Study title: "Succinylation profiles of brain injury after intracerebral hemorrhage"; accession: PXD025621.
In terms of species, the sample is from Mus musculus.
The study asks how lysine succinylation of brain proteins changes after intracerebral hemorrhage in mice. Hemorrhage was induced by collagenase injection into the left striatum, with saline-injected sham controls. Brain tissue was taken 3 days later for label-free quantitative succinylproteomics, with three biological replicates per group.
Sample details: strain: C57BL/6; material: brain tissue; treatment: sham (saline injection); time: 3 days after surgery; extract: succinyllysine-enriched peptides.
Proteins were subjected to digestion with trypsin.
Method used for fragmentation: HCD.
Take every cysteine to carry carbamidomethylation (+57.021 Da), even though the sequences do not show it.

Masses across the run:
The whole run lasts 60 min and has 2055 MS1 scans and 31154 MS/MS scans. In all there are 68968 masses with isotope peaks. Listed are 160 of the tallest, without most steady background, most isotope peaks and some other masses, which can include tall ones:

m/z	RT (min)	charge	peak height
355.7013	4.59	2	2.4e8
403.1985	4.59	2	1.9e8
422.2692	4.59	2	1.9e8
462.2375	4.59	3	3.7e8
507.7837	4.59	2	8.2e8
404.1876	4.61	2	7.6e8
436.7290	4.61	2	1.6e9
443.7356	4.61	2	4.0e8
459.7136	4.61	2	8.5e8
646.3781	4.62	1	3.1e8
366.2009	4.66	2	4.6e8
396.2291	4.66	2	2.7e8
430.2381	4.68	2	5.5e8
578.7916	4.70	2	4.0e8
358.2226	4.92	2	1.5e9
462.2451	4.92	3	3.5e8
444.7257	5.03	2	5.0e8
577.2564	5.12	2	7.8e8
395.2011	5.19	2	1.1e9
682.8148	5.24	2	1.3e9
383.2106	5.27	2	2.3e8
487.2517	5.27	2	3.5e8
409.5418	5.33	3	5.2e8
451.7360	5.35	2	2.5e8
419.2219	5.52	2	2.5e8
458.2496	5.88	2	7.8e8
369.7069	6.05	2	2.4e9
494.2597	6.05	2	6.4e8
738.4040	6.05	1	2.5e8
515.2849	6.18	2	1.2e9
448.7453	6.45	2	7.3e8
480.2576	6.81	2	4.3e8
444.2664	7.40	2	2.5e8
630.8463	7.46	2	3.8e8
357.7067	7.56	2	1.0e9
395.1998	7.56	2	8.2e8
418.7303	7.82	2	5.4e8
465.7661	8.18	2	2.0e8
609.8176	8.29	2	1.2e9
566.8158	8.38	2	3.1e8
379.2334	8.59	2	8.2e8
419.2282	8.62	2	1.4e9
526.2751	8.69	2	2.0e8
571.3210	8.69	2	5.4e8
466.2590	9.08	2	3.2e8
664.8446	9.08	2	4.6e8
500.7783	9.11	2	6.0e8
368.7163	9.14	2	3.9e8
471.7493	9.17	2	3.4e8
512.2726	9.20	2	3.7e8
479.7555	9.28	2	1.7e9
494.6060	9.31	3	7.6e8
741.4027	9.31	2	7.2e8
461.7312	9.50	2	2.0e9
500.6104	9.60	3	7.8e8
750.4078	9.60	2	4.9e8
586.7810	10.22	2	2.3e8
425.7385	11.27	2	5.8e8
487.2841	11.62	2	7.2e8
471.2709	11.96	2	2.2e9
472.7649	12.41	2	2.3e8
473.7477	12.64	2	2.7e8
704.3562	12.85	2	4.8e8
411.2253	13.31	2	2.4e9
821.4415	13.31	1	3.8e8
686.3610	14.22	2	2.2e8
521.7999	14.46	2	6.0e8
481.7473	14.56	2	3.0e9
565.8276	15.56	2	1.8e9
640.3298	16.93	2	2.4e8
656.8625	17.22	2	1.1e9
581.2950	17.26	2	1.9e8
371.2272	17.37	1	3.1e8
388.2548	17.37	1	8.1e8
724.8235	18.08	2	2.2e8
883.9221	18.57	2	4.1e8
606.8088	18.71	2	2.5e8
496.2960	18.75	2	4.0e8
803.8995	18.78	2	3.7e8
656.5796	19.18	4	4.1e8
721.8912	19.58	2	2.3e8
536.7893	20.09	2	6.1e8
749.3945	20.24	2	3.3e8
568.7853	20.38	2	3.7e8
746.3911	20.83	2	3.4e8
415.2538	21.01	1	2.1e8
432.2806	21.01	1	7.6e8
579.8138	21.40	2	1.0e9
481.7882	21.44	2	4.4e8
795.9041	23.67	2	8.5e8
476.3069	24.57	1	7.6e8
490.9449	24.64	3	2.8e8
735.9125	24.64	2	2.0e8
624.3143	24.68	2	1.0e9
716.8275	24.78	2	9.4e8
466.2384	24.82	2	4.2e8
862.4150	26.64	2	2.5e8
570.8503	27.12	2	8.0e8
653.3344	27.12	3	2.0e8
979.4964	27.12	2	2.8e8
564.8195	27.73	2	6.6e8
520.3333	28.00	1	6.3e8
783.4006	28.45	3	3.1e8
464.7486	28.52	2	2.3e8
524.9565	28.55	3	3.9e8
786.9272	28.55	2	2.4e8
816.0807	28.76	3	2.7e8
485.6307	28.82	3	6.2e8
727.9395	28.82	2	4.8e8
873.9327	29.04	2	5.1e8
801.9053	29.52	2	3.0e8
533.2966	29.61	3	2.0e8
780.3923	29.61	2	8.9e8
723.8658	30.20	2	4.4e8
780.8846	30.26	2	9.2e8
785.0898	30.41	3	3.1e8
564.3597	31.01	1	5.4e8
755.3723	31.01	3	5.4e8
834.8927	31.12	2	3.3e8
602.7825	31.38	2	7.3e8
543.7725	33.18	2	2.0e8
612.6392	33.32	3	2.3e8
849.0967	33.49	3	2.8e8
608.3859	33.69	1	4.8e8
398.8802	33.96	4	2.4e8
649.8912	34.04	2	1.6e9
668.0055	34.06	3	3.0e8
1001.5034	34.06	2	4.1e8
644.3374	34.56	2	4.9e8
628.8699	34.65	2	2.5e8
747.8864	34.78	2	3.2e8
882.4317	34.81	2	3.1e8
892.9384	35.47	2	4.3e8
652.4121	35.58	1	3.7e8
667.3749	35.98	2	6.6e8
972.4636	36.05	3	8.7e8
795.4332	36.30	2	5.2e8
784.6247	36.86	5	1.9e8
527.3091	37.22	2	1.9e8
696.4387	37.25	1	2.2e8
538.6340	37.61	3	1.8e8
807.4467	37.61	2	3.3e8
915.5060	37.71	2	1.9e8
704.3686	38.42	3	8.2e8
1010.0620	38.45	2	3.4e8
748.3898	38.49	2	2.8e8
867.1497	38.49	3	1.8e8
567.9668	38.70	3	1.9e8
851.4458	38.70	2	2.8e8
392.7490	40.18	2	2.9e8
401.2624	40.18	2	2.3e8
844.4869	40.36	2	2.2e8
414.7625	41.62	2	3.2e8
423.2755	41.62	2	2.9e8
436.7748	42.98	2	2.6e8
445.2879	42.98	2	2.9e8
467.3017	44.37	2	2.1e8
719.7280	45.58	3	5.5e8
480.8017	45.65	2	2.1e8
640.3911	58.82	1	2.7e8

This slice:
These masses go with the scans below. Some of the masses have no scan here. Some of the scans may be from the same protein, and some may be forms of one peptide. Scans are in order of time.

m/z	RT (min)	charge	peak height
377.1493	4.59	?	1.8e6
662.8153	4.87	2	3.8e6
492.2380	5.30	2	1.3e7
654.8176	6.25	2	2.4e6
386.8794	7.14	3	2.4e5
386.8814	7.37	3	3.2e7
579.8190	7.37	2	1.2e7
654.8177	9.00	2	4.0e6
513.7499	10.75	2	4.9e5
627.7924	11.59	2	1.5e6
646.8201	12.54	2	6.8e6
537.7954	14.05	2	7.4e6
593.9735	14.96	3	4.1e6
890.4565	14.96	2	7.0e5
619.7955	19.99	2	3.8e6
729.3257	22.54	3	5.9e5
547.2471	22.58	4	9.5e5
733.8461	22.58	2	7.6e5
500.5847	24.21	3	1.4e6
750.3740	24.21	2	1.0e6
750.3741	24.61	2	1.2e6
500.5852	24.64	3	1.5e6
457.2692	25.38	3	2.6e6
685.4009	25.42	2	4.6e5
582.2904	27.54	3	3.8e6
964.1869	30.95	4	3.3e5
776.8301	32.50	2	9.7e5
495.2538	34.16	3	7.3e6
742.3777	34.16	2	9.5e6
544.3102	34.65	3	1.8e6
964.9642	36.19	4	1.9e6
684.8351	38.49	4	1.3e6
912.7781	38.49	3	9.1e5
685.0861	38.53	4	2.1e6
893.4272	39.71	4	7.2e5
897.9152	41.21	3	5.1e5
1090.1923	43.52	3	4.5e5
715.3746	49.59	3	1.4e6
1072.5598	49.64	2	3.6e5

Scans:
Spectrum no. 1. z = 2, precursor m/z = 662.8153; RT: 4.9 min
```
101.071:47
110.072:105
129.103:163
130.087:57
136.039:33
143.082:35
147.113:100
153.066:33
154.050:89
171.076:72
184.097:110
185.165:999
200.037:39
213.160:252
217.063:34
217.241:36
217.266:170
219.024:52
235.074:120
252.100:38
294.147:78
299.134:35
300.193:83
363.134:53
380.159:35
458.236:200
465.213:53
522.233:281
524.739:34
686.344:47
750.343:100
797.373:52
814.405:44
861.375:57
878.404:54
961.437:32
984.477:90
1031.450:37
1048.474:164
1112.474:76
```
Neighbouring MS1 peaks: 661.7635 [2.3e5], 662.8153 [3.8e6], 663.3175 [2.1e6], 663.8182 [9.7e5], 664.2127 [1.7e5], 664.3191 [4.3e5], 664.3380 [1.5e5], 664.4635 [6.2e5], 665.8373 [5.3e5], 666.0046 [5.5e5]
Peak annotations: {"101.071": "Q immonium", "129.103": "y1-H2O", "130.087": "y1-NH3", "147.113": "y1", "185.165": "a2", "213.160": "b2", "217.063": "internal-SM(+15.99)-H2O", "235.074": "internal-SM(+15.99)", "294.147": "y2", "300.193": "b3", "363.134": "internal-SM(+15.99)Q", "458.236": "y5-CH4SO", "465.213": "y4", "522.233": "y5", "686.344": "y6-CH4SO", "750.343": "y6", "814.405": "y7-CH4SO", "861.375": "y7-NH3", "878.404": "y7", "961.437": "y8-CH4SO", "1048.474": "y9-CH4SO", "1112.474": "y9"}
Matches:
1. VISM(+15.99)QK(+100.02)GGNM(+15.99)K (prob. 99%)
From: Creatine kinase B-type (Ckb, Q04447)

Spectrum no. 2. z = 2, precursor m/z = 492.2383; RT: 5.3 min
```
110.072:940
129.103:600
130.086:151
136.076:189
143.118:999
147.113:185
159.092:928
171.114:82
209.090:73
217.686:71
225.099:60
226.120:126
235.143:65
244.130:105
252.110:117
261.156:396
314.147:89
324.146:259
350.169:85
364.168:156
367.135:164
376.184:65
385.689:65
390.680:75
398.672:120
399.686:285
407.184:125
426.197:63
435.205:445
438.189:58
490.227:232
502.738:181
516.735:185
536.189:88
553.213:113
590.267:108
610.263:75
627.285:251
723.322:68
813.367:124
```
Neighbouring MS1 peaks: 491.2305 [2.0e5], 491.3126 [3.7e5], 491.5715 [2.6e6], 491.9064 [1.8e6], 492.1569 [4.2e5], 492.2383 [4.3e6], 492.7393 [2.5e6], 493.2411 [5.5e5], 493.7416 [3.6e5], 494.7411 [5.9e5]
Peak annotations: {"110.072": "H immonium", "129.103": "y1-H2O", "130.086": "y1-NH3", "143.118": "a2", "147.113": "y1", "159.092": "W immonium", "171.114": "b2", "244.130": "y2-NH3", "252.110": "internal-HN", "261.156": "y2", "314.147": "y5++", "324.146": "internal-WH", "367.135": "internal-HND", "376.184": "y3", "398.672": "y6-NH3++", "407.184": "y6++", "438.189": "internal-WHN", "490.227": "y4", "553.213": "internal-WHND", "610.263": "y5-NH3", "627.285": "y5", "723.322": "b6", "813.367": "y6"}
Matches:
1. GIWHNDNK (prob. 99%)
From: Creatine kinase B-type (Ckb, Q04447) (or a close relative)

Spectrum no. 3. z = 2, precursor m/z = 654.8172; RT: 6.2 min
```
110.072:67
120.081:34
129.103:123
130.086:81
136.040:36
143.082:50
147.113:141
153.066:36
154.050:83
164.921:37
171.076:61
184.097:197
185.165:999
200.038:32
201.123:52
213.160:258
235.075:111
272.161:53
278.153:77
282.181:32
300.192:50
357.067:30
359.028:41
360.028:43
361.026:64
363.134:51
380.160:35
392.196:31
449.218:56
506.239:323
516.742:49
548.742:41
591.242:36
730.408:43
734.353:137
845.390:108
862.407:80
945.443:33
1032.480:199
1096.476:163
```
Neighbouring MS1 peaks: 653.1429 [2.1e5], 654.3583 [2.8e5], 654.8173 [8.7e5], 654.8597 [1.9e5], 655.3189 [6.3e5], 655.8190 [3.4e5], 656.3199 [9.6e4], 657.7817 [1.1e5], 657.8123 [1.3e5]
Relative to scan 1, this peptide measures about 16.00 Da lighter. Shared peaks include that scan's b2, b3 and y1. Moved by the same mass: scan 1's y2 to 278.153, y4 to 449.218, y5 to 506.239, y6 to 734.353, y7 to 862.407.
Peak annotations: {"129.103": "y1-H2O", "130.086": "y1-NH3", "147.113": "y1", "185.165": "a2", "201.123": "internal-IS", "213.160": "b2", "235.075": "internal-SM(+15.99)", "278.153": "y2", "282.181": "b3-H2O", "300.192": "b3", "363.134": "internal-SM(+15.99)Q", "392.196": "y3", "449.218": "y4", "506.239": "y5", "516.742": "y9-CH4SO++", "548.742": "y9++", "591.242": "internal-SM(+15.99)QK(+100.02)", "734.353": "y6", "845.390": "y7-NH3", "862.407": "y7", "945.443": "y8-CH4SO", "1032.480": "y9-CH4SO", "1096.476": "y9"}
Matches:
1. VISM(+15.99)QK(+100.02)GGNMK (prob. 99%)
From: Creatine kinase B-type (Ckb, Q04447)

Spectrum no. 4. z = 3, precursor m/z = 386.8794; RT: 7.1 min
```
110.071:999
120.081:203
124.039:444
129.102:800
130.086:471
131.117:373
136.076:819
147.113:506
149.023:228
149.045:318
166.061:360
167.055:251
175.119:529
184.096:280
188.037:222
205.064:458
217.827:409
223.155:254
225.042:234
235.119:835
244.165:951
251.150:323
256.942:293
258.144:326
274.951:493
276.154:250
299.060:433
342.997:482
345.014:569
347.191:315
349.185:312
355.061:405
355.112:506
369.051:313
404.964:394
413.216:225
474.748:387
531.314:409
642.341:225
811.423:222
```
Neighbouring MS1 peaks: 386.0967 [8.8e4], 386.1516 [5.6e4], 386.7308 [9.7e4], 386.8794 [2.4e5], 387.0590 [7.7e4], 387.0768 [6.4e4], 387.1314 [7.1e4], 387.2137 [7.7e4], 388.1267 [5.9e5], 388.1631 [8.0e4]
Peak annotations: {"110.071": "H immonium", "129.102": "y1-H2O", "130.086": "y1-NH3", "147.113": "y1", "258.144": "y2-H2O", "276.154": "y2", "349.185": "y8+++", "413.216": "y3", "474.748": "y7++", "811.423": "y6"}
Matches:
1. LPHLGK(+100.02)HEK (prob. 99%)
From: Creatine kinase B-type (Ckb, Q04447)

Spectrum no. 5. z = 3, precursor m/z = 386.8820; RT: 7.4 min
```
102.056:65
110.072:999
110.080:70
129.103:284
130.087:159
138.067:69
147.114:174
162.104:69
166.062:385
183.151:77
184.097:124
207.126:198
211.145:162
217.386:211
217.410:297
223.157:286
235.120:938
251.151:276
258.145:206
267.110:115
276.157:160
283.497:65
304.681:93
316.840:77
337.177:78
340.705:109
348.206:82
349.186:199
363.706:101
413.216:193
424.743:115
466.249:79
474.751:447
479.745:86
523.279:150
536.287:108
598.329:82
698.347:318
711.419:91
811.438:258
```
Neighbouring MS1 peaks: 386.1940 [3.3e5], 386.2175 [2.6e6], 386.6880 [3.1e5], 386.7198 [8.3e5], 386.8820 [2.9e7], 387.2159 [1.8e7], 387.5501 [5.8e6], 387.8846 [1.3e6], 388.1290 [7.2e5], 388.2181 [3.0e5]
Same precursor as scan 4 and at about the same time. Recurring here: that scan's y1, y2, y3, y6, y7++ and y8+++.
Peak annotations: {"102.056": "E immonium", "110.072": "H immonium", "129.103": "y1-H2O", "130.087": "y1-NH3", "147.114": "y1", "183.151": "a2", "207.126": "internal-PH-CO", "211.145": "b2", "223.157": "internal-HL-CO", "235.120": "internal-PH", "251.151": "internal-HL", "258.145": "y2-H2O", "267.110": "internal-HE", "276.157": "y2", "348.206": "b3", "349.186": "y8+++", "413.216": "y3", "474.751": "y7++", "523.279": "y8++", "536.287": "internal-HLGK(+100.02)", "698.347": "y5", "811.438": "y6"}
Matches:
1. LPHLGK(+100.02)HEK (prob. 99%)
From: Creatine kinase B-type (Ckb, Q04447)

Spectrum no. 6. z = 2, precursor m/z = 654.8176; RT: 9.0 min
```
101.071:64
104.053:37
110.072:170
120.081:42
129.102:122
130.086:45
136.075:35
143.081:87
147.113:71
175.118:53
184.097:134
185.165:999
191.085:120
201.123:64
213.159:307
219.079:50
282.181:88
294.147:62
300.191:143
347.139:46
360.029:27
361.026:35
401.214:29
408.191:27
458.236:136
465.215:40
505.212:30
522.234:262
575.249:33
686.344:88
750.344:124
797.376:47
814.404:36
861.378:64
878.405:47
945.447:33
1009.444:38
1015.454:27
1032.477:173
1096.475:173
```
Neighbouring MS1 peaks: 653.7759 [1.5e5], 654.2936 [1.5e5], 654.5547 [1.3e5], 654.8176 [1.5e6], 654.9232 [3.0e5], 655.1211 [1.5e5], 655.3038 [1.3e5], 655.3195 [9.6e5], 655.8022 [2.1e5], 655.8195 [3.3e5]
Same precursor as scan 3, but 3 min later. A modification may sit on another residue here, which would move the fragments between the two sites. Shared peaks include scan 3's b2, b3, y1 and y9.
Peak annotations: {"101.071": "Q immonium", "104.053": "M immonium", "129.102": "y1-H2O", "130.086": "y1-NH3", "147.113": "y1", "185.165": "a2", "191.085": "internal-SM-CO", "201.123": "internal-IS", "213.159": "b2", "219.079": "internal-SM", "282.181": "b3-H2O", "294.147": "y2", "300.191": "b3", "347.139": "internal-SMQ", "401.214": "y4-CH4SO", "408.191": "y3", "458.236": "y5-CH4SO", "465.215": "y4", "505.212": "y5-NH3", "522.234": "y5", "575.249": "internal-SMQK(+100.02)", "686.344": "y6-CH4SO", "750.344": "y6", "814.404": "y7-CH4SO", "861.378": "y7-NH3", "878.405": "y7", "945.447": "y8-CH4SO", "1009.444": "y8", "1032.477": "y9-CH4SO", "1096.475": "y9"}
Matches:
1. VISMQK(+100.02)GGNM(+15.99)K (prob. 99%)
From: Creatine kinase B-type (Ckb, Q04447)

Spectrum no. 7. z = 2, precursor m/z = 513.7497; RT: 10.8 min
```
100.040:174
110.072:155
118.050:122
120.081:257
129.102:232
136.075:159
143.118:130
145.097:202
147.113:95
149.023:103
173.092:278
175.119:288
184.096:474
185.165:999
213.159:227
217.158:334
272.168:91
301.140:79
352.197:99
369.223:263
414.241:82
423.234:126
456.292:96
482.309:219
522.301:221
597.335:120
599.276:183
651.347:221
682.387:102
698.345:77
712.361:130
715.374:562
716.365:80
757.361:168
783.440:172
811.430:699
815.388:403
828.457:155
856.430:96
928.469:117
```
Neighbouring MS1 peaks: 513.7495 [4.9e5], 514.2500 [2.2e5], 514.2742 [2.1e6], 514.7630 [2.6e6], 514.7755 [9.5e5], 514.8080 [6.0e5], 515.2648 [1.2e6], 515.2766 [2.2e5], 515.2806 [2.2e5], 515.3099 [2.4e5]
Peak annotations: {"120.081": "F immonium", "175.119": "y1", "423.234": "y3", "522.301": "y4", "651.347": "y5"}
Matches:
1. M(+15.99)K(+100.02)EVFTR (prob. 40%)
From: Creatine kinase B-type (Ckb, Q04447), if the peptide is right

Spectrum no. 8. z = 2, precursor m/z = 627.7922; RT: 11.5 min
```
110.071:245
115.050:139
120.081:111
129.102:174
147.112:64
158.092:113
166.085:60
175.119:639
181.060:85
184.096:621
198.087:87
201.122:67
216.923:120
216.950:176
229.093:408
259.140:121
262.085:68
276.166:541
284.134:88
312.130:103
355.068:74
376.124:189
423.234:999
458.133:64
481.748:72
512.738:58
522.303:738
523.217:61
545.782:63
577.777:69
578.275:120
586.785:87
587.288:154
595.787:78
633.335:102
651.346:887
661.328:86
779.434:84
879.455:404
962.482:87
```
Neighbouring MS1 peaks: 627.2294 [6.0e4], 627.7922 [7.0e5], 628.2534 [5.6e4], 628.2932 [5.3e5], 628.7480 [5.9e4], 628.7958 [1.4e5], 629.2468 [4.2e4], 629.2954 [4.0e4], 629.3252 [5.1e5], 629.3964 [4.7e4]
Peak annotations: {"115.050": "b2", "120.081": "F immonium", "158.092": "y1-NH3", "175.119": "y1", "229.093": "b3", "259.140": "y2-NH3", "262.085": "internal-NM(+15.99)", "276.166": "y2", "312.130": "b4-CH4SO", "376.124": "b4", "423.234": "y3", "522.303": "y4", "633.335": "y5-H2O", "651.346": "y5", "879.455": "y6"}
Matches:
1. GGNM(+15.99)K(+100.02)EVFTR (prob. 99%)
From: Creatine kinase B-type (Ckb, Q04447)

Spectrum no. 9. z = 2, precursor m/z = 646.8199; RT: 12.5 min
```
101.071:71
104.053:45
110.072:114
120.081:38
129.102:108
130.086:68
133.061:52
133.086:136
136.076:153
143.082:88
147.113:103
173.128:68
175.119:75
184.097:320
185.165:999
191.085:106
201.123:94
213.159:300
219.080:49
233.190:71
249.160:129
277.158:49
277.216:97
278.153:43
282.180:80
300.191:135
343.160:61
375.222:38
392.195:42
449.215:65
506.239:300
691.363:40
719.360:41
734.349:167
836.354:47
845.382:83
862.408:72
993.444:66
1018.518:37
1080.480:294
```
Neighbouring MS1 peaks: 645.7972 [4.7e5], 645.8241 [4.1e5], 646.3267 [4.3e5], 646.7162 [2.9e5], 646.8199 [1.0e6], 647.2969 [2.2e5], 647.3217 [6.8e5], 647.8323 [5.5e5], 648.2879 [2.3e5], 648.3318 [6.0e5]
Relative to scan 3, the neutral mass is about 15.99 Da lighter. Shared peaks include that scan's b3, y1, y2, y3, y4, y5, y6 and y7. Moved by the same mass: scan 3's y9 to 1080.480.
Peak annotations: {"101.071": "Q immonium", "104.053": "M immonium", "129.102": "y1-H2O", "130.086": "y1-NH3", "147.113": "y1", "173.128": "internal-IS-CO", "185.165": "a2", "191.085": "internal-SM-CO", "201.123": "internal-IS", "213.159": "b2", "219.080": "internal-SM", "278.153": "y2", "282.180": "b3-H2O", "300.191": "b3", "343.160": "internal-K(+100.02)GG", "392.195": "y3", "449.215": "y4", "506.239": "y5", "734.349": "y6", "845.382": "y7-NH3", "862.408": "y7", "993.444": "y8", "1080.480": "y9"}
Matches:
1. VISMQK(+100.02)GGNMK (prob. 99%)
From: Creatine kinase B-type (Ckb, Q04447)

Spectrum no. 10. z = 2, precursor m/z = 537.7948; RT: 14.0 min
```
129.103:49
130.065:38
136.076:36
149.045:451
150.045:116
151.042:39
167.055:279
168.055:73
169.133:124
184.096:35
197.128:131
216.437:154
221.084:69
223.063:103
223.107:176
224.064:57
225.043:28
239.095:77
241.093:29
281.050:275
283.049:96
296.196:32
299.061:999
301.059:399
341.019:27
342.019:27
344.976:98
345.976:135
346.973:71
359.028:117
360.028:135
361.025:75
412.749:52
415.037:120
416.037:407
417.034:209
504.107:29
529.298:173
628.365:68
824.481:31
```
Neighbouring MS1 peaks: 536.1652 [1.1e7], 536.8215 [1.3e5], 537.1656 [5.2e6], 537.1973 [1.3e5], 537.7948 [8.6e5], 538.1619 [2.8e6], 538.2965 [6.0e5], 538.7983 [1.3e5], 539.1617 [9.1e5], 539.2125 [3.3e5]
Peak annotations: {"129.103": "y1-H2O", "136.076": "Y immonium", "223.107": "a2", "412.749": "y7++", "529.298": "y4", "628.365": "y5", "824.481": "y7"}
Matches:
1. SYPVVPK(+100.02)GK (prob. 35%)
From: 2-amino-3-ketobutyrate coenzyme A ligase, mitochondrial (Gcat, O88986), if the peptide is right

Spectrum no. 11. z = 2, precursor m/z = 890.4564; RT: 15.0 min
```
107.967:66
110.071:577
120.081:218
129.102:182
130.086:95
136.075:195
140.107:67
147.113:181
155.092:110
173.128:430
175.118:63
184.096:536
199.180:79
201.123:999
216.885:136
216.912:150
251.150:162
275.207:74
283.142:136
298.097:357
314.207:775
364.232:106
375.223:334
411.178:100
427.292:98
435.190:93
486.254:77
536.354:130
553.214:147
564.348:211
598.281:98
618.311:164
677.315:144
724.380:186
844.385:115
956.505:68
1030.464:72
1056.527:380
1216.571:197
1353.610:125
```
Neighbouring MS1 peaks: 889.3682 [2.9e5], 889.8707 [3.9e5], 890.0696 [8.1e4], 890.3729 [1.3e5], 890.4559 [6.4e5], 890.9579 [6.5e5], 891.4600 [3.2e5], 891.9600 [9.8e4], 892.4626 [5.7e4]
Peak annotations: {"110.071": "H immonium", "129.102": "y1-H2O", "130.086": "y1-NH3", "147.113": "y1", "173.128": "a2", "201.123": "b2", "251.150": "internal-IH", "298.097": "internal-HC", "314.207": "b3", "364.232": "internal-LIH", "375.223": "y2", "411.178": "internal-IHC", "427.292": "b4", "486.254": "y3-H2O", "536.354": "a5", "564.348": "b5", "618.311": "y4", "677.315": "y10++", "724.380": "b6", "1056.527": "y8", "1216.571": "y9", "1353.610": "y10"}
Matches:
1. TVLIHCPNNINEK(+100.02)K (prob. 99%)
From: Poly(A) RNA polymerase, mitochondrial (Mtpap, Q9D0D3)

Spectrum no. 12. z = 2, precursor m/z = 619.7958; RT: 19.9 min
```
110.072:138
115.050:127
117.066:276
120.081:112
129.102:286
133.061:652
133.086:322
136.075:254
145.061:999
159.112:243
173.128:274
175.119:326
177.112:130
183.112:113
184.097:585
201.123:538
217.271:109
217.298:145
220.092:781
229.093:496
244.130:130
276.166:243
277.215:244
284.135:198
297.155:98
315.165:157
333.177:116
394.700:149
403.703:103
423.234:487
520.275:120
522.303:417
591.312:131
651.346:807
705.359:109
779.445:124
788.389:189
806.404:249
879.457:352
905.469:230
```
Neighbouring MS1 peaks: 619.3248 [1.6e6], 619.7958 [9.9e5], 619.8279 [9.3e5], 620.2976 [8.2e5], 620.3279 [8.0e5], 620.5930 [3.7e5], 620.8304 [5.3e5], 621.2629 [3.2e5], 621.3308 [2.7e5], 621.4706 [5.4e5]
Against scan 8, this peptide measures about 15.99 Da lighter. Shared peaks include that scan's b2, b3, y1, y2, y3, y4, y5 and y6.
Peak annotations: {"115.050": "b2", "120.081": "F immonium", "175.119": "y1", "229.093": "b3", "276.166": "y2", "423.234": "y3", "522.303": "y4", "651.346": "y5", "879.457": "y6"}
Matches:
1. GGNMK(+100.02)EVFTR (prob. 99%)
From: Creatine kinase B-type (Ckb, Q04447)

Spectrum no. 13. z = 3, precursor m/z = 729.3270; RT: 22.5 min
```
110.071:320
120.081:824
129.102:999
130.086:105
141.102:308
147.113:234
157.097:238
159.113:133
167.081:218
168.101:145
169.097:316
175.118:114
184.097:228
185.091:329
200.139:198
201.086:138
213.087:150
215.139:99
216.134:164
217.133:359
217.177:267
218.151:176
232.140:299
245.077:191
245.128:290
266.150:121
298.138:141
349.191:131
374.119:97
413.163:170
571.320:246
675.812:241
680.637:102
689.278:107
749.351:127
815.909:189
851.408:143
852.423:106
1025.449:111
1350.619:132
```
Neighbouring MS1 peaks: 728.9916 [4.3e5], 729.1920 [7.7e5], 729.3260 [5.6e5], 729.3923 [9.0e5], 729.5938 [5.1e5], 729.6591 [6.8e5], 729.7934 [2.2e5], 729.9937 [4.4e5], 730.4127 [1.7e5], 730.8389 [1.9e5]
Peak annotations: {"110.071": "H immonium", "120.081": "F immonium", "129.102": "y1-H2O", "130.086": "y1-NH3", "147.113": "y1", "200.139": "y2-H2O", "217.133": "a2", "218.151": "y2", "245.128": "b2", "298.138": "internal-PAE", "349.191": "y3", "374.119": "internal-EDE", "413.163": "internal-PAED", "675.812": "y12++", "689.278": "b6", "749.351": "y13++", "851.408": "y7", "1025.449": "y9", "1350.619": "y12"}
Matches:
1. FPAEDEFPDLSSHNNHMAK (prob. 90%)
From: Creatine kinase B-type (Ckb, Q04447)

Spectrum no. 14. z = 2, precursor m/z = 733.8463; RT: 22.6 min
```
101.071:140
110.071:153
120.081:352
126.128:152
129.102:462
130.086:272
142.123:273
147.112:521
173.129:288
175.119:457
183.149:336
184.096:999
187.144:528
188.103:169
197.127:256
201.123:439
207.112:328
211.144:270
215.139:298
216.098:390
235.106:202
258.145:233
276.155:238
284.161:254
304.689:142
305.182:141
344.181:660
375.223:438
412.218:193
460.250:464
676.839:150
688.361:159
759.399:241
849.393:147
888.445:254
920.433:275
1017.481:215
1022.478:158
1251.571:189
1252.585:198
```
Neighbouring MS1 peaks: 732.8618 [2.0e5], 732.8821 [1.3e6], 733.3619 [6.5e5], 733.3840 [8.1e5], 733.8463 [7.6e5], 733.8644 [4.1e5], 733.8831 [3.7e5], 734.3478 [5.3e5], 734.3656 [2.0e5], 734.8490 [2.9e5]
Peak annotations: {"101.071": "Q immonium", "129.102": "y1-H2O", "130.086": "y1-NH3", "147.112": "y1", "173.129": "a2", "201.123": "b2", "375.223": "y2", "849.393": "y6", "920.433": "y7"}
Matches:
1. LSSQMADDMLK(+100.02)K (prob. 90%)
From: 2-amino-3-ketobutyrate coenzyme A ligase, mitochondrial (Gcat, O88986)

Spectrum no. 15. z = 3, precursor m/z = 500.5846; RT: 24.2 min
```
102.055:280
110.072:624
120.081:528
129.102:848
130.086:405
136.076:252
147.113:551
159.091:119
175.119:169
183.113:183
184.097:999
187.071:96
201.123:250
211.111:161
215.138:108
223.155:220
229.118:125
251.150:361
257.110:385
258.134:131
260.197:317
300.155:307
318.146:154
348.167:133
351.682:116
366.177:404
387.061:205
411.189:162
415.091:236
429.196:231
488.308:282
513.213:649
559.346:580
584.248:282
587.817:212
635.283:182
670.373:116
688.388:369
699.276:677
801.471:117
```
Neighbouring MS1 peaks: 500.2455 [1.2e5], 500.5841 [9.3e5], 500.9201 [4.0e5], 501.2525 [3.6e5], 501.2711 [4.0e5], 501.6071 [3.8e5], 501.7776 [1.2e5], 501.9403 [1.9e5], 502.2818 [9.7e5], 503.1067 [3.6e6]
Peak annotations: {"102.055": "E immonium", "110.072": "H immonium", "129.102": "y1-H2O", "130.086": "y1-NH3", "147.113": "y1", "187.071": "internal-AD", "201.123": "internal-LD-CO", "223.155": "a2", "229.118": "internal-LD", "251.150": "b2", "257.110": "b4++", "260.197": "y2", "300.155": "internal-AK(+100.02)", "348.167": "b3-H2O", "366.177": "b3", "411.189": "internal-EAK(+100.02)-H2O", "429.196": "internal-EAK(+100.02)", "488.308": "y3", "513.213": "b4", "559.346": "y4", "584.248": "b5", "635.283": "b6-CH4SO", "670.373": "y5-H2O", "688.388": "y5", "699.276": "b6", "801.471": "y6"}
Matches:
1. HLDM(+15.99)ADLEAK(+100.02)LK (prob. 99%)
From: 2-amino-3-ketobutyrate coenzyme A ligase, mitochondrial (Gcat, O88986)

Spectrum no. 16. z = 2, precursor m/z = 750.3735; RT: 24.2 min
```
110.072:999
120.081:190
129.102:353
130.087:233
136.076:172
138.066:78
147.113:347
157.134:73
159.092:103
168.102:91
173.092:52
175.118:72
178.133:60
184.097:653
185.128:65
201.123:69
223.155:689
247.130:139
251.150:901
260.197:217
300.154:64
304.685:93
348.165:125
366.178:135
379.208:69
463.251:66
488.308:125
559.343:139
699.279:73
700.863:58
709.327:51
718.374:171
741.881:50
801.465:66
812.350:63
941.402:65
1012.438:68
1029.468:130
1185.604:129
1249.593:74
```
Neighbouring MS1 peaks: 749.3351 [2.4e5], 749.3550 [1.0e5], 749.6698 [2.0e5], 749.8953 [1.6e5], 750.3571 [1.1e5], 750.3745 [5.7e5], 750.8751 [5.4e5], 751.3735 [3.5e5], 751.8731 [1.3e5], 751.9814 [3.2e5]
Same neutral mass as scan 15, at another charge and at about the same time. The peaks in common include that scan's b2, b3, b6, y1, y2, y3, y4 and y6.
Peak annotations: {"110.072": "H immonium", "129.102": "y1-H2O", "130.087": "y1-NH3", "147.113": "y1", "223.155": "a2", "251.150": "b2", "260.197": "y2", "300.154": "internal-AK(+100.02)", "348.165": "b3-H2O", "366.178": "b3", "488.308": "y3", "559.343": "y4", "699.279": "b6", "718.374": "precursor-CH4SO++", "801.465": "y6", "812.350": "b7", "941.402": "b8", "1012.438": "b9", "1185.604": "y10-CH4SO", "1249.593": "y10"}
Matches:
1. HLDM(+15.99)ADLEAK(+100.02)LK (prob. 99%)
From: 2-amino-3-ketobutyrate coenzyme A ligase, mitochondrial (Gcat, O88986)

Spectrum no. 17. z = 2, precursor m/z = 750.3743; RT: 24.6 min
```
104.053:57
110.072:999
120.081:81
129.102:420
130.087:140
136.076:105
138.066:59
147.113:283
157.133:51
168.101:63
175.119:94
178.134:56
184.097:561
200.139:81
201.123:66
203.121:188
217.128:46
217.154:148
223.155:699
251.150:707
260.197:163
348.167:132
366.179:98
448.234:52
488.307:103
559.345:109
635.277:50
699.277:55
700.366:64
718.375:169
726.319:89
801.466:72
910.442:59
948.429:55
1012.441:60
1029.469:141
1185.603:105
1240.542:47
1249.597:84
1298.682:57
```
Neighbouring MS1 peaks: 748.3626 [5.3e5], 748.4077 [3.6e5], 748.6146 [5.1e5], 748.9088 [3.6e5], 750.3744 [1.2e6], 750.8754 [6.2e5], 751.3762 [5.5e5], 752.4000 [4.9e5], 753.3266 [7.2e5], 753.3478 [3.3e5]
The same precursor as scan 16 and at about the same time. Recurring here: that scan's b6, b9, y1, y2, y3, y4, y6 and y10.
Peak annotations: {"104.053": "M immonium", "110.072": "H immonium", "129.102": "y1-H2O", "130.087": "y1-NH3", "147.113": "y1", "223.155": "a2", "251.150": "b2", "260.197": "y2", "348.167": "b3-H2O", "366.179": "b3", "488.307": "y3", "559.345": "y4", "635.277": "b6-CH4SO", "699.277": "b6", "718.375": "precursor-CH4SO++", "801.466": "y6", "1012.441": "b9", "1185.603": "y10-CH4SO", "1240.542": "b10", "1249.597": "y10", "1298.682": "y11-CH4SO"}
Matches:
1. HLDM(+15.99)ADLEAK(+100.02)LK (prob. 99%)
From: 2-amino-3-ketobutyrate coenzyme A ligase, mitochondrial (Gcat, O88986)

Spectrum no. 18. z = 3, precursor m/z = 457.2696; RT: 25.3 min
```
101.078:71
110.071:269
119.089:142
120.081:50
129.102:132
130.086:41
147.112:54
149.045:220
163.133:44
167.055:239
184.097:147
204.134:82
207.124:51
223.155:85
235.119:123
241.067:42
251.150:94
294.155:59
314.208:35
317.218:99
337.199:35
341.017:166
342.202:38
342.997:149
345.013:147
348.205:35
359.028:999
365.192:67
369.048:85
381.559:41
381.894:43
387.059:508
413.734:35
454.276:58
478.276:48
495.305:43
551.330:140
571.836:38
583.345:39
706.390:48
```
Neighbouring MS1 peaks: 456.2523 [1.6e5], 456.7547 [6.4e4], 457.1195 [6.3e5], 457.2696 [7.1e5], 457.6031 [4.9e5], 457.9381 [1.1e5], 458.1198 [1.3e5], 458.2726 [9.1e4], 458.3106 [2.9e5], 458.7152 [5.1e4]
Peak annotations: {"110.071": "H immonium", "129.102": "y1-H2O", "130.086": "y1-NH3", "147.112": "y1", "204.134": "y2", "317.218": "y3", "337.199": "a4", "365.192": "b4", "381.559": "y9+++", "381.894": "y9+++ 13C", "454.276": "y4", "478.276": "b5", "551.330": "y5", "571.836": "y9++", "706.390": "b6"}
Matches:
1. AGVHIK(+100.02)LPHLGK (prob. 99%)
From: Creatine kinase B-type (Ckb, Q04447)

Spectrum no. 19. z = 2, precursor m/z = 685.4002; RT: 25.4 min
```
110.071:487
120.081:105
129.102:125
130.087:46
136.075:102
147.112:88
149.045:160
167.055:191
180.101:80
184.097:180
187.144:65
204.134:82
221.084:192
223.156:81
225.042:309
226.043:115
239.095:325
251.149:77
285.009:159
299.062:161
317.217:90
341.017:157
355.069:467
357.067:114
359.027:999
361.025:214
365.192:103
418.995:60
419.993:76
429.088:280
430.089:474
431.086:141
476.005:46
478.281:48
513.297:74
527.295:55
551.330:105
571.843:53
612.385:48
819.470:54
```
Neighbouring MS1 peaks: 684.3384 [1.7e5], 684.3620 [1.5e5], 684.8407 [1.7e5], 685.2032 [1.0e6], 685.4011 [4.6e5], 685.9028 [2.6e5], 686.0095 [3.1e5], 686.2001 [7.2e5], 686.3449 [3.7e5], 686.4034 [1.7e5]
Same neutral mass as scan 18, at another charge and at about the same time. The peaks in common include scan 18's b4, b5, y1, y2, y3, y5 and y9++.
Peak annotations: {"110.071": "H immonium", "129.102": "y1-H2O", "130.087": "y1-NH3", "147.112": "y1", "204.134": "y2", "317.217": "y3", "365.192": "b4", "478.281": "b5", "527.295": "b9++", "551.330": "y5", "571.843": "y9++", "819.470": "b7"}
Matches:
1. AGVHIK(+100.02)LPHLGK (prob. 99%)
From: Creatine kinase B-type (Ckb, Q04447)

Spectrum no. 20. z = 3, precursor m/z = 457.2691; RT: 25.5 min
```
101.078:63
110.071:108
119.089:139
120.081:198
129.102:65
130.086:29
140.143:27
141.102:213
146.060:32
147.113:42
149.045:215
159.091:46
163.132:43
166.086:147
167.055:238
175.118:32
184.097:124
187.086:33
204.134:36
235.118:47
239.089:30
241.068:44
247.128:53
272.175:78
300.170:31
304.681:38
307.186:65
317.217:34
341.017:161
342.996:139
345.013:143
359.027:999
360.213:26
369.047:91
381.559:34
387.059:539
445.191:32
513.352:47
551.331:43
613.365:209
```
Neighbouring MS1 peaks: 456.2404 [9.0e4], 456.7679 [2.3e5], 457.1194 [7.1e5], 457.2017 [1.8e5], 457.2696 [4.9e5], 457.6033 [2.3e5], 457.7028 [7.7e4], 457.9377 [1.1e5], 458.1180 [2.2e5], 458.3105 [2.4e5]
The same neutral mass as scan 19, at another charge and at about the same time. The peaks in common include that scan's y1, y2, y3 and y5.
Peak annotations: {"110.071": "H immonium", "129.102": "y1-H2O", "130.086": "y1-NH3", "147.113": "y1", "204.134": "y2", "317.217": "y3", "381.559": "y9+++", "551.331": "y5"}
Matches:
1. AGVHIK(+100.02)LPHLGK (prob. 90%)
From: Creatine kinase B-type (Ckb, Q04447)

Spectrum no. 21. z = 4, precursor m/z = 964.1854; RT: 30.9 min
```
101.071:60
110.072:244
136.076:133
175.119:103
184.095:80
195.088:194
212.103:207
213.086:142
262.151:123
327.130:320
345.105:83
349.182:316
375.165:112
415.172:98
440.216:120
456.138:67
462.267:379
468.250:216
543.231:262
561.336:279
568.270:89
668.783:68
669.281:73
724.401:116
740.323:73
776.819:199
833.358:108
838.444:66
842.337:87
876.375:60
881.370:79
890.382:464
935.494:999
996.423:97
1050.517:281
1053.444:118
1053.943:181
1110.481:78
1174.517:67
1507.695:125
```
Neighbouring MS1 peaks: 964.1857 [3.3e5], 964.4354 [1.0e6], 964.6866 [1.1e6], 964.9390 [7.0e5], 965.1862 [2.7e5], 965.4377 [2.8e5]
Peak annotations: {"101.071": "Q immonium", "110.072": "H immonium", "136.076": "Y immonium", "175.119": "y1", "195.088": "b2", "212.103": "internal-NP", "213.086": "internal-PD", "262.151": "y2", "327.130": "internal-NPD", "345.105": "internal-GGDD", "349.182": "y3", "375.165": "internal-PNY", "415.172": "b4", "440.216": "internal-DLNP", "462.267": "y4", "468.250": "y8++", "543.231": "b5", "561.336": "y5", "568.270": "internal-PDNLQ", "668.783": "b11++", "669.281": "b11++ 13C", "724.401": "y6", "740.323": "b19+++", "776.819": "b13++", "833.358": "b14++", "838.444": "y7", "842.337": "b8", "881.370": "b15-H2O++", "890.382": "b15++", "935.494": "y8", "996.423": "b17++", "1050.517": "y9", "1053.444": "b18++", "1053.943": "b18++ 13C", "1507.695": "y14"}
Matches:
1. HGGYQPSDEHK(+100.02)TDLNPDNLQGGDDLDPNYVLSSR (prob. 99%)
From: Creatine kinase B-type (Ckb, Q04447)

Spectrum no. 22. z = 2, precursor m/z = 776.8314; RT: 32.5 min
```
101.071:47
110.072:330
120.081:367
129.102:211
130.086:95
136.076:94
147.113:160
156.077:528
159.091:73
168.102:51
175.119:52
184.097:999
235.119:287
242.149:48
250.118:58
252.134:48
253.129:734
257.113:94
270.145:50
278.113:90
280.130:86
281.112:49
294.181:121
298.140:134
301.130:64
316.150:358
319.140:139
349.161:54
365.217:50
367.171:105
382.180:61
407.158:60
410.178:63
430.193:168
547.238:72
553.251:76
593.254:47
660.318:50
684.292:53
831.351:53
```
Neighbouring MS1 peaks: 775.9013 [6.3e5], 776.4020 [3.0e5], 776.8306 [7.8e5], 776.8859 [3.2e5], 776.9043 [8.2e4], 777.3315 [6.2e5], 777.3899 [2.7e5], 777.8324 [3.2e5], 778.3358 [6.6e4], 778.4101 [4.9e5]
Peak annotations: {"110.072": "H immonium", "120.081": "F immonium", "136.076": "Y immonium", "156.077": "y1", "159.091": "W immonium", "235.119": "y2-H2O", "250.118": "internal-NY-CO", "253.129": "y2", "278.113": "internal-NY", "298.140": "b2-H2O", "301.130": "internal-WN", "316.150": "b2", "349.161": "y3-H2O", "367.171": "y3", "407.158": "internal-NYE", "430.193": "b3", "553.251": "y4", "593.254": "b4", "684.292": "y5"}
Matches:
1. SK(+100.02)NYEFMWNPH (prob. 90%)
From: Creatine kinase B-type (Ckb, Q04447)

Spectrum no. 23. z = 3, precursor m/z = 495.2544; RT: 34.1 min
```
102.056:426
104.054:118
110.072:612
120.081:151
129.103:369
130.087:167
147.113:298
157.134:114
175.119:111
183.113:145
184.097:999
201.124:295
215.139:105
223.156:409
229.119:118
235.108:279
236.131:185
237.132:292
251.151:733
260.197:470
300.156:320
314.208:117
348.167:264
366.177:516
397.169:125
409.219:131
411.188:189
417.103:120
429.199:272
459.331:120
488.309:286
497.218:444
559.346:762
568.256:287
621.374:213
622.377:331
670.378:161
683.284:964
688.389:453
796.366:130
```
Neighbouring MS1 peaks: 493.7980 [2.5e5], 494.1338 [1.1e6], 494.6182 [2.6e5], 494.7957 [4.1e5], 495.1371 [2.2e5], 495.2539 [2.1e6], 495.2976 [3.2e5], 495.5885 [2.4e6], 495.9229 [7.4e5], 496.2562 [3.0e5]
Relative to scan 15, this peptide measures about 15.99 Da lighter. Shared peaks include that scan's b2, b3, y1, y2, y3, y4 and y5. Moved by the same mass: scan 15's b4 to 497.218, b5 to 568.256, b6 to 683.284.
Peak annotations: {"102.056": "E immonium", "104.054": "M immonium", "110.072": "H immonium", "129.103": "y1-H2O", "130.087": "y1-NH3", "147.113": "y1", "201.124": "internal-LD-CO", "223.156": "a2", "229.119": "internal-LD", "251.151": "b2", "260.197": "y2", "300.156": "internal-AK(+100.02)", "348.167": "b3-H2O", "366.177": "b3", "411.188": "internal-EAK(+100.02)-H2O", "429.199": "internal-EAK(+100.02)", "488.309": "y3", "497.218": "b4", "559.346": "y4", "568.256": "b5", "670.378": "y5-H2O", "683.284": "b6", "688.389": "y5", "796.366": "b7"}
Matches:
1. HLDMADLEAK(+100.02)LK (prob. 99%)
From: 2-amino-3-ketobutyrate coenzyme A ligase, mitochondrial (Gcat, O88986)

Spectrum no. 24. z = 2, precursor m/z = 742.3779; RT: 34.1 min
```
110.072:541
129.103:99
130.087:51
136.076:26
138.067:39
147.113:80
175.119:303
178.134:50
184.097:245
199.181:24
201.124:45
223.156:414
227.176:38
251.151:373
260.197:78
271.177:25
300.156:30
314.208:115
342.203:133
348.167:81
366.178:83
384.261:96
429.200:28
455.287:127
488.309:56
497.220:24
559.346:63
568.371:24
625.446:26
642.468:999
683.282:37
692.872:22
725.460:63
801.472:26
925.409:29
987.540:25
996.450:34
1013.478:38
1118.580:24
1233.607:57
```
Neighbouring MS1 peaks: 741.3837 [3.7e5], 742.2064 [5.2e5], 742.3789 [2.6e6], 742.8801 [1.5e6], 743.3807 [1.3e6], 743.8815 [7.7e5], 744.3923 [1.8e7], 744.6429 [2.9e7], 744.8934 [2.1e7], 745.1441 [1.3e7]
The same neutral mass as scan 23, in a different charge state and at about the same time. Shared peaks include that scan's b2, b3, b4, b6, y1, y2, y3 and y4.
Peak annotations: {"110.072": "H immonium", "129.103": "y1-H2O", "130.087": "y1-NH3", "147.113": "y1", "223.156": "a2", "251.151": "b2", "260.197": "y2", "300.156": "internal-AK(+100.02)", "314.208": "internal-K(+100.02)L-CO", "342.203": "internal-K(+100.02)L", "348.167": "b3-H2O", "366.178": "b3", "429.200": "internal-EAK(+100.02)", "488.309": "y3", "497.220": "b4", "559.346": "y4", "683.282": "b6", "801.472": "y6", "925.409": "b8", "987.540": "y8", "996.450": "b9", "1118.580": "y9", "1233.607": "y10"}
Matches:
1. HLDMADLEAK(+100.02)LK (prob. 99%)
From: 2-amino-3-ketobutyrate coenzyme A ligase, mitochondrial (Gcat, O88986)

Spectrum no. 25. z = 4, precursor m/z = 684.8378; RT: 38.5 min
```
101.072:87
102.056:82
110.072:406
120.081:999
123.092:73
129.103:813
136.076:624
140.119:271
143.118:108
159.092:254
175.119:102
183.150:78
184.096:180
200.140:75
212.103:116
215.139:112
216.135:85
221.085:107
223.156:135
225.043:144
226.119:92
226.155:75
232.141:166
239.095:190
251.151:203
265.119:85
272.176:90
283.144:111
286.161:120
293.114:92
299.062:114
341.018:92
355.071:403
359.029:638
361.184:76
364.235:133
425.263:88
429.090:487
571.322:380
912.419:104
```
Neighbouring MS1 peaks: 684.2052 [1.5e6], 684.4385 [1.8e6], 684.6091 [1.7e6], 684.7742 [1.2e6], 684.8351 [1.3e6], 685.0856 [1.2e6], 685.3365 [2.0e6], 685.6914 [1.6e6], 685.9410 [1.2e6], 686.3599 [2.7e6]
Peak annotations: {"102.056": "E immonium", "110.072": "H immonium", "120.081": "F immonium", "143.118": "a2", "159.092": "W immonium", "175.119": "y1", "425.263": "y3", "912.419": "y7"}
Matches:
1. GIWHNDNK(+100.02)TFLVWINEEDHLR (prob. 60%)
From: Creatine kinase B-type (Ckb, Q04447), if the peptide is right

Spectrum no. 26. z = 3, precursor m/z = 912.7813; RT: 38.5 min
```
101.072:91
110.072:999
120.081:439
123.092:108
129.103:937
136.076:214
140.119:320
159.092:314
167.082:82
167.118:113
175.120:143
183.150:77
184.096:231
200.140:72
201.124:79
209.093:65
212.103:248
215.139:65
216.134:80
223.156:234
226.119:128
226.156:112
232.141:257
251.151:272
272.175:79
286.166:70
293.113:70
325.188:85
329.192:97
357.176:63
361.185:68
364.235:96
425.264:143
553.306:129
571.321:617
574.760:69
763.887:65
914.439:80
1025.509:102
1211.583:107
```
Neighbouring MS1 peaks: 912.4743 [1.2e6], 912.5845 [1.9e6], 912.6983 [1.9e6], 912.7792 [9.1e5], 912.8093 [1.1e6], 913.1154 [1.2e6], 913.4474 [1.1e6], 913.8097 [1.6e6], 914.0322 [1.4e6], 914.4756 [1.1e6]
Peak annotations: {"110.072": "H immonium", "120.081": "F immonium", "159.092": "W immonium", "175.120": "y1", "329.192": "a3", "357.176": "internal-INE", "425.264": "y3", "574.760": "b9-H2O++", "1025.509": "y8", "1211.583": "y9"}
Matches:
1. GIWHNDNK(+100.02)TFLVWINEEDHLR (prob. 60%)
From: Creatine kinase B-type (Ckb, Q04447), if the peptide is right

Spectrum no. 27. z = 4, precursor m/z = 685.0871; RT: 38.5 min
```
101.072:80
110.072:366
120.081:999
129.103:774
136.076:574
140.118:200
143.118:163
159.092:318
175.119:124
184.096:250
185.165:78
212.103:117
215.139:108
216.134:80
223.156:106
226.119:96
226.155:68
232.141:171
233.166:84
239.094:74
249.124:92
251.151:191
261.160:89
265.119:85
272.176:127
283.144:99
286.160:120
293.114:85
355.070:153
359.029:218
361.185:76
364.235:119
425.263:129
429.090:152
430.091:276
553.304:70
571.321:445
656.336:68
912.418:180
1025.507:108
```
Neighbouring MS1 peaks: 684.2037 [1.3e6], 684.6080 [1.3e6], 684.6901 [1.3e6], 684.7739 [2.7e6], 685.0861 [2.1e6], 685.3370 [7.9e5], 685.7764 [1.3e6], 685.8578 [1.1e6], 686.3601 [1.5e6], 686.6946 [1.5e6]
Peak annotations: {"110.072": "H immonium", "120.081": "F immonium", "143.118": "a2", "159.092": "W immonium", "175.119": "y1", "425.263": "y3", "912.418": "y7", "1025.507": "y8"}
Matches:
1. GIWHNDNK(+100.02)TFLVWINEEDHLR at M+1 (prob. 40%)
From: Creatine kinase B-type (Ckb, Q04447), if the peptide is right

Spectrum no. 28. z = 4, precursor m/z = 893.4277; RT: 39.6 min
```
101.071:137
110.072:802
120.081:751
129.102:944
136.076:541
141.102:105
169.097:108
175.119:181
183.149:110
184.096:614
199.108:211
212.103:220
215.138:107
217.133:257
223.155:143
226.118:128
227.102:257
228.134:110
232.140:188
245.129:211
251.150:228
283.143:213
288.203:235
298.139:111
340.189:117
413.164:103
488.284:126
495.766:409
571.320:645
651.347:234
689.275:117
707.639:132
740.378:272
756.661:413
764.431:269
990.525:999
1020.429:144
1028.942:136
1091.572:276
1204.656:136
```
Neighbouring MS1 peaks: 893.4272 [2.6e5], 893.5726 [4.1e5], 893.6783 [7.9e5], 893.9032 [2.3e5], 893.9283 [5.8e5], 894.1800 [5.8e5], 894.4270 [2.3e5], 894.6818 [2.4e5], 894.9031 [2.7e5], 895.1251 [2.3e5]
Peak annotations: {"110.072": "H immonium", "120.081": "F immonium", "136.076": "Y immonium", "141.102": "internal-PA-CO", "169.097": "internal-PA", "175.119": "y1", "199.108": "internal-TP", "215.138": "internal-LT", "217.133": "a2", "227.102": "internal-PE", "245.129": "b2", "288.203": "y2", "298.139": "internal-PAE", "340.189": "internal-PEL", "413.164": "internal-PAED", "488.284": "y4", "495.766": "y8++", "651.347": "y5", "689.275": "b6", "756.661": "b19+++", "764.431": "y6", "990.525": "y8", "1020.429": "b18++", "1091.572": "y9", "1204.656": "y10"}
Matches:
1. FPAEDEFPDLSSHNNHMAK(+100.02)VLTPELYAELR (prob. 90%)
From: Creatine kinase B-type (Ckb, Q04447)

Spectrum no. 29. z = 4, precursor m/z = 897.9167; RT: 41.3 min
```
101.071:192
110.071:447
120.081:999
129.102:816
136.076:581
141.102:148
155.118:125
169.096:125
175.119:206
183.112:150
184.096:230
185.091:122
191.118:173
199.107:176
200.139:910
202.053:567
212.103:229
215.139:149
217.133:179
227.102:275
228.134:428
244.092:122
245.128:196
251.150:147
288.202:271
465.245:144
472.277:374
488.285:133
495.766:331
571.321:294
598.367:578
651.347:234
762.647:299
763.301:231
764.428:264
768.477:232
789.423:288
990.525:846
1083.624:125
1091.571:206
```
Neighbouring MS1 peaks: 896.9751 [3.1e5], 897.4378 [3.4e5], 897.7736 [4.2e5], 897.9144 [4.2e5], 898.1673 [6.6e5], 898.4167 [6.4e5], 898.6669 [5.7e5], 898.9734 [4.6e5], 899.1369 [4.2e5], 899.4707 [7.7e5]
Peak annotations: {"110.071": "H immonium", "120.081": "F immonium", "136.076": "Y immonium", "175.119": "y1", "217.133": "a2", "245.128": "b2", "288.202": "y2", "488.285": "y4", "495.766": "y8++", "651.347": "y5", "764.428": "y6", "990.525": "y8", "1091.571": "y9"}
Matches:
1. FPAEDEFPDLSSHNN(+0.98)HM(+15.99)AK(+100.02)VLTPELYAELR at M+1 (prob. 20%)
2. FPAEDEFPDLSSHN(+0.98)NHM(+15.99)AK(+100.02)VLTPELYAELR at M+1 (prob. 15%)
From: Creatine kinase B-type (Ckb, Q04447), if the peptide is right

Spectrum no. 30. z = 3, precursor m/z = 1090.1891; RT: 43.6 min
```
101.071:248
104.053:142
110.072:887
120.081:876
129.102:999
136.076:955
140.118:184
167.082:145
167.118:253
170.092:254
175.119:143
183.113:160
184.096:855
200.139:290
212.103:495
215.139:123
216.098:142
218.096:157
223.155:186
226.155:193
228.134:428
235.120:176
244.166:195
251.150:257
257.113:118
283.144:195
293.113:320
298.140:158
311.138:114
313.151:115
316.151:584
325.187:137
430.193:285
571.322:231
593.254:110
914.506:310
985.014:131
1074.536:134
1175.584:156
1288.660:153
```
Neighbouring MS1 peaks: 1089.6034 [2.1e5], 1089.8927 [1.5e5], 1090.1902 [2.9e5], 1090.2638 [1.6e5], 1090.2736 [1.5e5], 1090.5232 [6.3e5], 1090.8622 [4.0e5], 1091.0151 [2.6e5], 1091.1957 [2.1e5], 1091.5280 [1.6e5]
Relative to scan 22, this peptide measures about 1715.90 Da heavier. Shared peaks include scan 22's b2, b3 and b4.
Peak annotations: {"104.053": "M immonium", "110.072": "H immonium", "120.081": "F immonium", "136.076": "Y immonium", "175.119": "y1", "200.139": "internal-NL-CO", "212.103": "internal-NP", "215.139": "internal-LT", "216.098": "internal-GTG", "223.155": "internal-HL-CO", "228.134": "internal-NL", "235.120": "internal-PH", "251.150": "internal-HL", "293.113": "internal-YE", "298.140": "b2-H2O", "316.151": "b2", "430.193": "b3", "593.254": "b4", "914.506": "y9", "985.014": "y18++", "1074.536": "y10", "1175.584": "y11", "1288.660": "y12"}
Matches:
1. SK(+100.02)NYEFMWNPHLGYILTCPSNLGTGLR (prob. 90%)
From: Creatine kinase B-type (Ckb, Q04447)

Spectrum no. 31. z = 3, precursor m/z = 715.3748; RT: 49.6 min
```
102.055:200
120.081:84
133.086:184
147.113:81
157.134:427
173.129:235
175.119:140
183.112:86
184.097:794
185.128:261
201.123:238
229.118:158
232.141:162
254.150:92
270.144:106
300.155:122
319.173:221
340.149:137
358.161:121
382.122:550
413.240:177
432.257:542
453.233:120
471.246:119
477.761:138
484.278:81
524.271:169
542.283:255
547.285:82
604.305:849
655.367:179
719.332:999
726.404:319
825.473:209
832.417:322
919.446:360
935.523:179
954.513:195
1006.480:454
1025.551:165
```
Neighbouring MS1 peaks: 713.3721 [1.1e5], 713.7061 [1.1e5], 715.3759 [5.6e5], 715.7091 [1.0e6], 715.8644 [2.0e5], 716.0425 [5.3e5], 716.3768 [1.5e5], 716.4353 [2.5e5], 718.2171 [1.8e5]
Peak annotations: {"102.055": "E immonium", "157.134": "a2", "173.129": "internal-LS-CO", "175.119": "y1", "183.112": "internal-LS-H2O", "185.128": "b2", "201.123": "internal-LS", "229.118": "internal-VE", "232.141": "y2", "300.155": "internal-AVE", "319.173": "y3", "340.149": "internal-EK(+100.02)-H2O", "358.161": "internal-EK(+100.02)", "413.240": "b7++", "432.257": "y4", "453.233": "internal-IEK(+100.02)-H2O", "471.246": "internal-IEK(+100.02)", "477.761": "b8++", "524.271": "b4-H2O", "542.283": "b4", "547.285": "y5", "604.305": "y6", "655.367": "b5", "719.332": "y7", "726.404": "b6", "825.473": "b7", "832.417": "y8", "919.446": "y9", "954.513": "b8", "1006.480": "y10", "1025.551": "b9"}
Matches:
1. AIEK(+100.02)LAVEALSSLDGDLSGR (prob. 99%)
From: Creatine kinase B-type (Ckb, Q04447)

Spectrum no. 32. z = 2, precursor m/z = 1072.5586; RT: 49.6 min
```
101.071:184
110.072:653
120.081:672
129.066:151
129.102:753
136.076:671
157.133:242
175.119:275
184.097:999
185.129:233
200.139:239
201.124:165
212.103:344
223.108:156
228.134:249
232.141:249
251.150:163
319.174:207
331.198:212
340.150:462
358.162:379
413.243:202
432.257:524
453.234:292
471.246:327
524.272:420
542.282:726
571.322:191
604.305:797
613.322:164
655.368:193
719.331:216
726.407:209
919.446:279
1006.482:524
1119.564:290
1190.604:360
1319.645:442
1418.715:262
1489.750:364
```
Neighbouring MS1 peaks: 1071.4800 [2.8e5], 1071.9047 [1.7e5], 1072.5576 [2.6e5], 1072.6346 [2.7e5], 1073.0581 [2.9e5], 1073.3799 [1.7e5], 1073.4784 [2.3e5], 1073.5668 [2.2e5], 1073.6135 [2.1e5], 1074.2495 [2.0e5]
Same neutral mass as scan 31, at another charge and at about the same time. Shared peaks include that scan's y1, y2, y3, y4, y6, y7, y9 and y10.
Peak annotations: {"157.133": "a2", "175.119": "y1", "185.129": "b2", "201.124": "internal-LS", "232.141": "y2", "319.174": "y3", "340.150": "internal-EK(+100.02)-H2O", "358.162": "internal-EK(+100.02)", "413.243": "internal-K(+100.02)LA", "432.257": "y4", "453.234": "internal-IEK(+100.02)-H2O", "471.246": "internal-IEK(+100.02)", "524.272": "b4-H2O", "542.282": "b4", "604.305": "y6", "655.368": "b5", "719.331": "y7", "726.407": "b6", "919.446": "y9", "1006.482": "y10", "1119.564": "y11", "1190.604": "y12", "1319.645": "y13", "1418.715": "y14", "1489.750": "y15"}
Matches:
1. AIEK(+100.02)LAVEALSSLDGDLSGR (prob. 99%)
From: Creatine kinase B-type (Ckb, Q04447)

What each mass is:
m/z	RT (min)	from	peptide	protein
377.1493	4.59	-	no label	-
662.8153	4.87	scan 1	VISM(+15.99)QK(+100.02)GGNM(+15.99)K	Ckb
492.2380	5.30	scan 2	GIWHNDNK	Ckb (or a close relative)
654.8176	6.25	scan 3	VISM(+15.99)QK(+100.02)GGNMK	Ckb
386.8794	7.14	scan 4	LPHLGK(+100.02)HEK	Ckb
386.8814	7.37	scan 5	LPHLGK(+100.02)HEK	Ckb
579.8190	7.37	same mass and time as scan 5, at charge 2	LPHLGK(+100.02)HEK	Ckb
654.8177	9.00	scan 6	VISMQK(+100.02)GGNM(+15.99)K	Ckb
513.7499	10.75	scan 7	M(+15.99)K(+100.02)EVFTR (only a guess)	Ckb, if the peptide is right
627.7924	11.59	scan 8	GGNM(+15.99)K(+100.02)EVFTR	Ckb
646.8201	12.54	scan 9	VISMQK(+100.02)GGNMK	Ckb
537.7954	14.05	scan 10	SYPVVPK(+100.02)GK (only a guess)	Gcat, if the peptide is right
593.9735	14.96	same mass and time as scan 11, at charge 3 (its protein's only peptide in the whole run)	TVLIHCPNNINEK(+100.02)K	Mtpap (rests on one peptide)
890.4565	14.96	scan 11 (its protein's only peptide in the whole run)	TVLIHCPNNINEK(+100.02)K	Mtpap (rests on one peptide)
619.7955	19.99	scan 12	GGNMK(+100.02)EVFTR	Ckb
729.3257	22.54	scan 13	FPAEDEFPDLSSHNNHMAK	Ckb
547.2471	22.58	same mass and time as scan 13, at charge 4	FPAEDEFPDLSSHNNHMAK	Ckb
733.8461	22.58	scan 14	LSSQMADDMLK(+100.02)K	Gcat
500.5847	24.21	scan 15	HLDM(+15.99)ADLEAK(+100.02)LK	Gcat
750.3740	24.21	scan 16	HLDM(+15.99)ADLEAK(+100.02)LK	Gcat
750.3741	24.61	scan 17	HLDM(+15.99)ADLEAK(+100.02)LK	Gcat
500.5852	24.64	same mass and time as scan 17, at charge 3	HLDM(+15.99)ADLEAK(+100.02)LK	Gcat
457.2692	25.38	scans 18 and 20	AGVHIK(+100.02)LPHLGK	Ckb
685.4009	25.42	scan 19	AGVHIK(+100.02)LPHLGK	Ckb
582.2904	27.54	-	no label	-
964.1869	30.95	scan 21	HGGYQPSDEHK(+100.02)TDLNPDNLQGGDDLDPNYVLSSR	Ckb
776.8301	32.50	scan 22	SK(+100.02)NYEFMWNPH	Ckb
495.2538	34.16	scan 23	HLDMADLEAK(+100.02)LK	Gcat
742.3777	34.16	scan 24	HLDMADLEAK(+100.02)LK	Gcat
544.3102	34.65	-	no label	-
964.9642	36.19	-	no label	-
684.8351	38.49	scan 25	GIWHNDNK(+100.02)TFLVWINEEDHLR (uncertain)	Ckb, if the peptide is right
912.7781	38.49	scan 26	GIWHNDNK(+100.02)TFLVWINEEDHLR (uncertain)	Ckb, if the peptide is right
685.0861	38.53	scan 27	GIWHNDNK(+100.02)TFLVWINEEDHLR at M+1 (only a guess)	Ckb, if the peptide is right
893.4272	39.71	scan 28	FPAEDEFPDLSSHNNHMAK(+100.02)VLTPELYAELR	Ckb
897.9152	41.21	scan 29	FPAEDEFPDLSSHNN(+0.98)HM(+15.99)AK(+100.02)VLTPELYAELR at M+1 (only a guess)	Ckb, if the peptide is right
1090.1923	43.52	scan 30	SK(+100.02)NYEFMWNPHLGYILTCPSNLGTGLR	Ckb
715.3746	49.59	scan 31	AIEK(+100.02)LAVEALSSLDGDLSGR	Ckb
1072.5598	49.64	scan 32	AIEK(+100.02)LAVEALSSLDGDLSGR	Ckb

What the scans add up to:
- Scans 1, 2, 3, 4, 5, 6, 8, 9, 12, 13, 18, 19, 20, 21, 22, 28, 30, 31 and 32: 11 peptides of Creatine kinase B-type (Ckb, Q04447). These scans cover residues 14-43, 97-130, 153-172, 216-223, 237-252 and 266-307 of its 381 residues. 1 of the peptides could also come from a close relative. Scans 7, 25, 26, 27 and 29 may belong here too.
- Scans 14, 15, 16, 17, 23 and 24: 2 peptides of 2-amino-3-ketobutyrate coenzyme A ligase, mitochondrial (Gcat, O88986). These scans cover residues 175-186 and 355-366 of its 416 residues. Scan 10 may belong here too.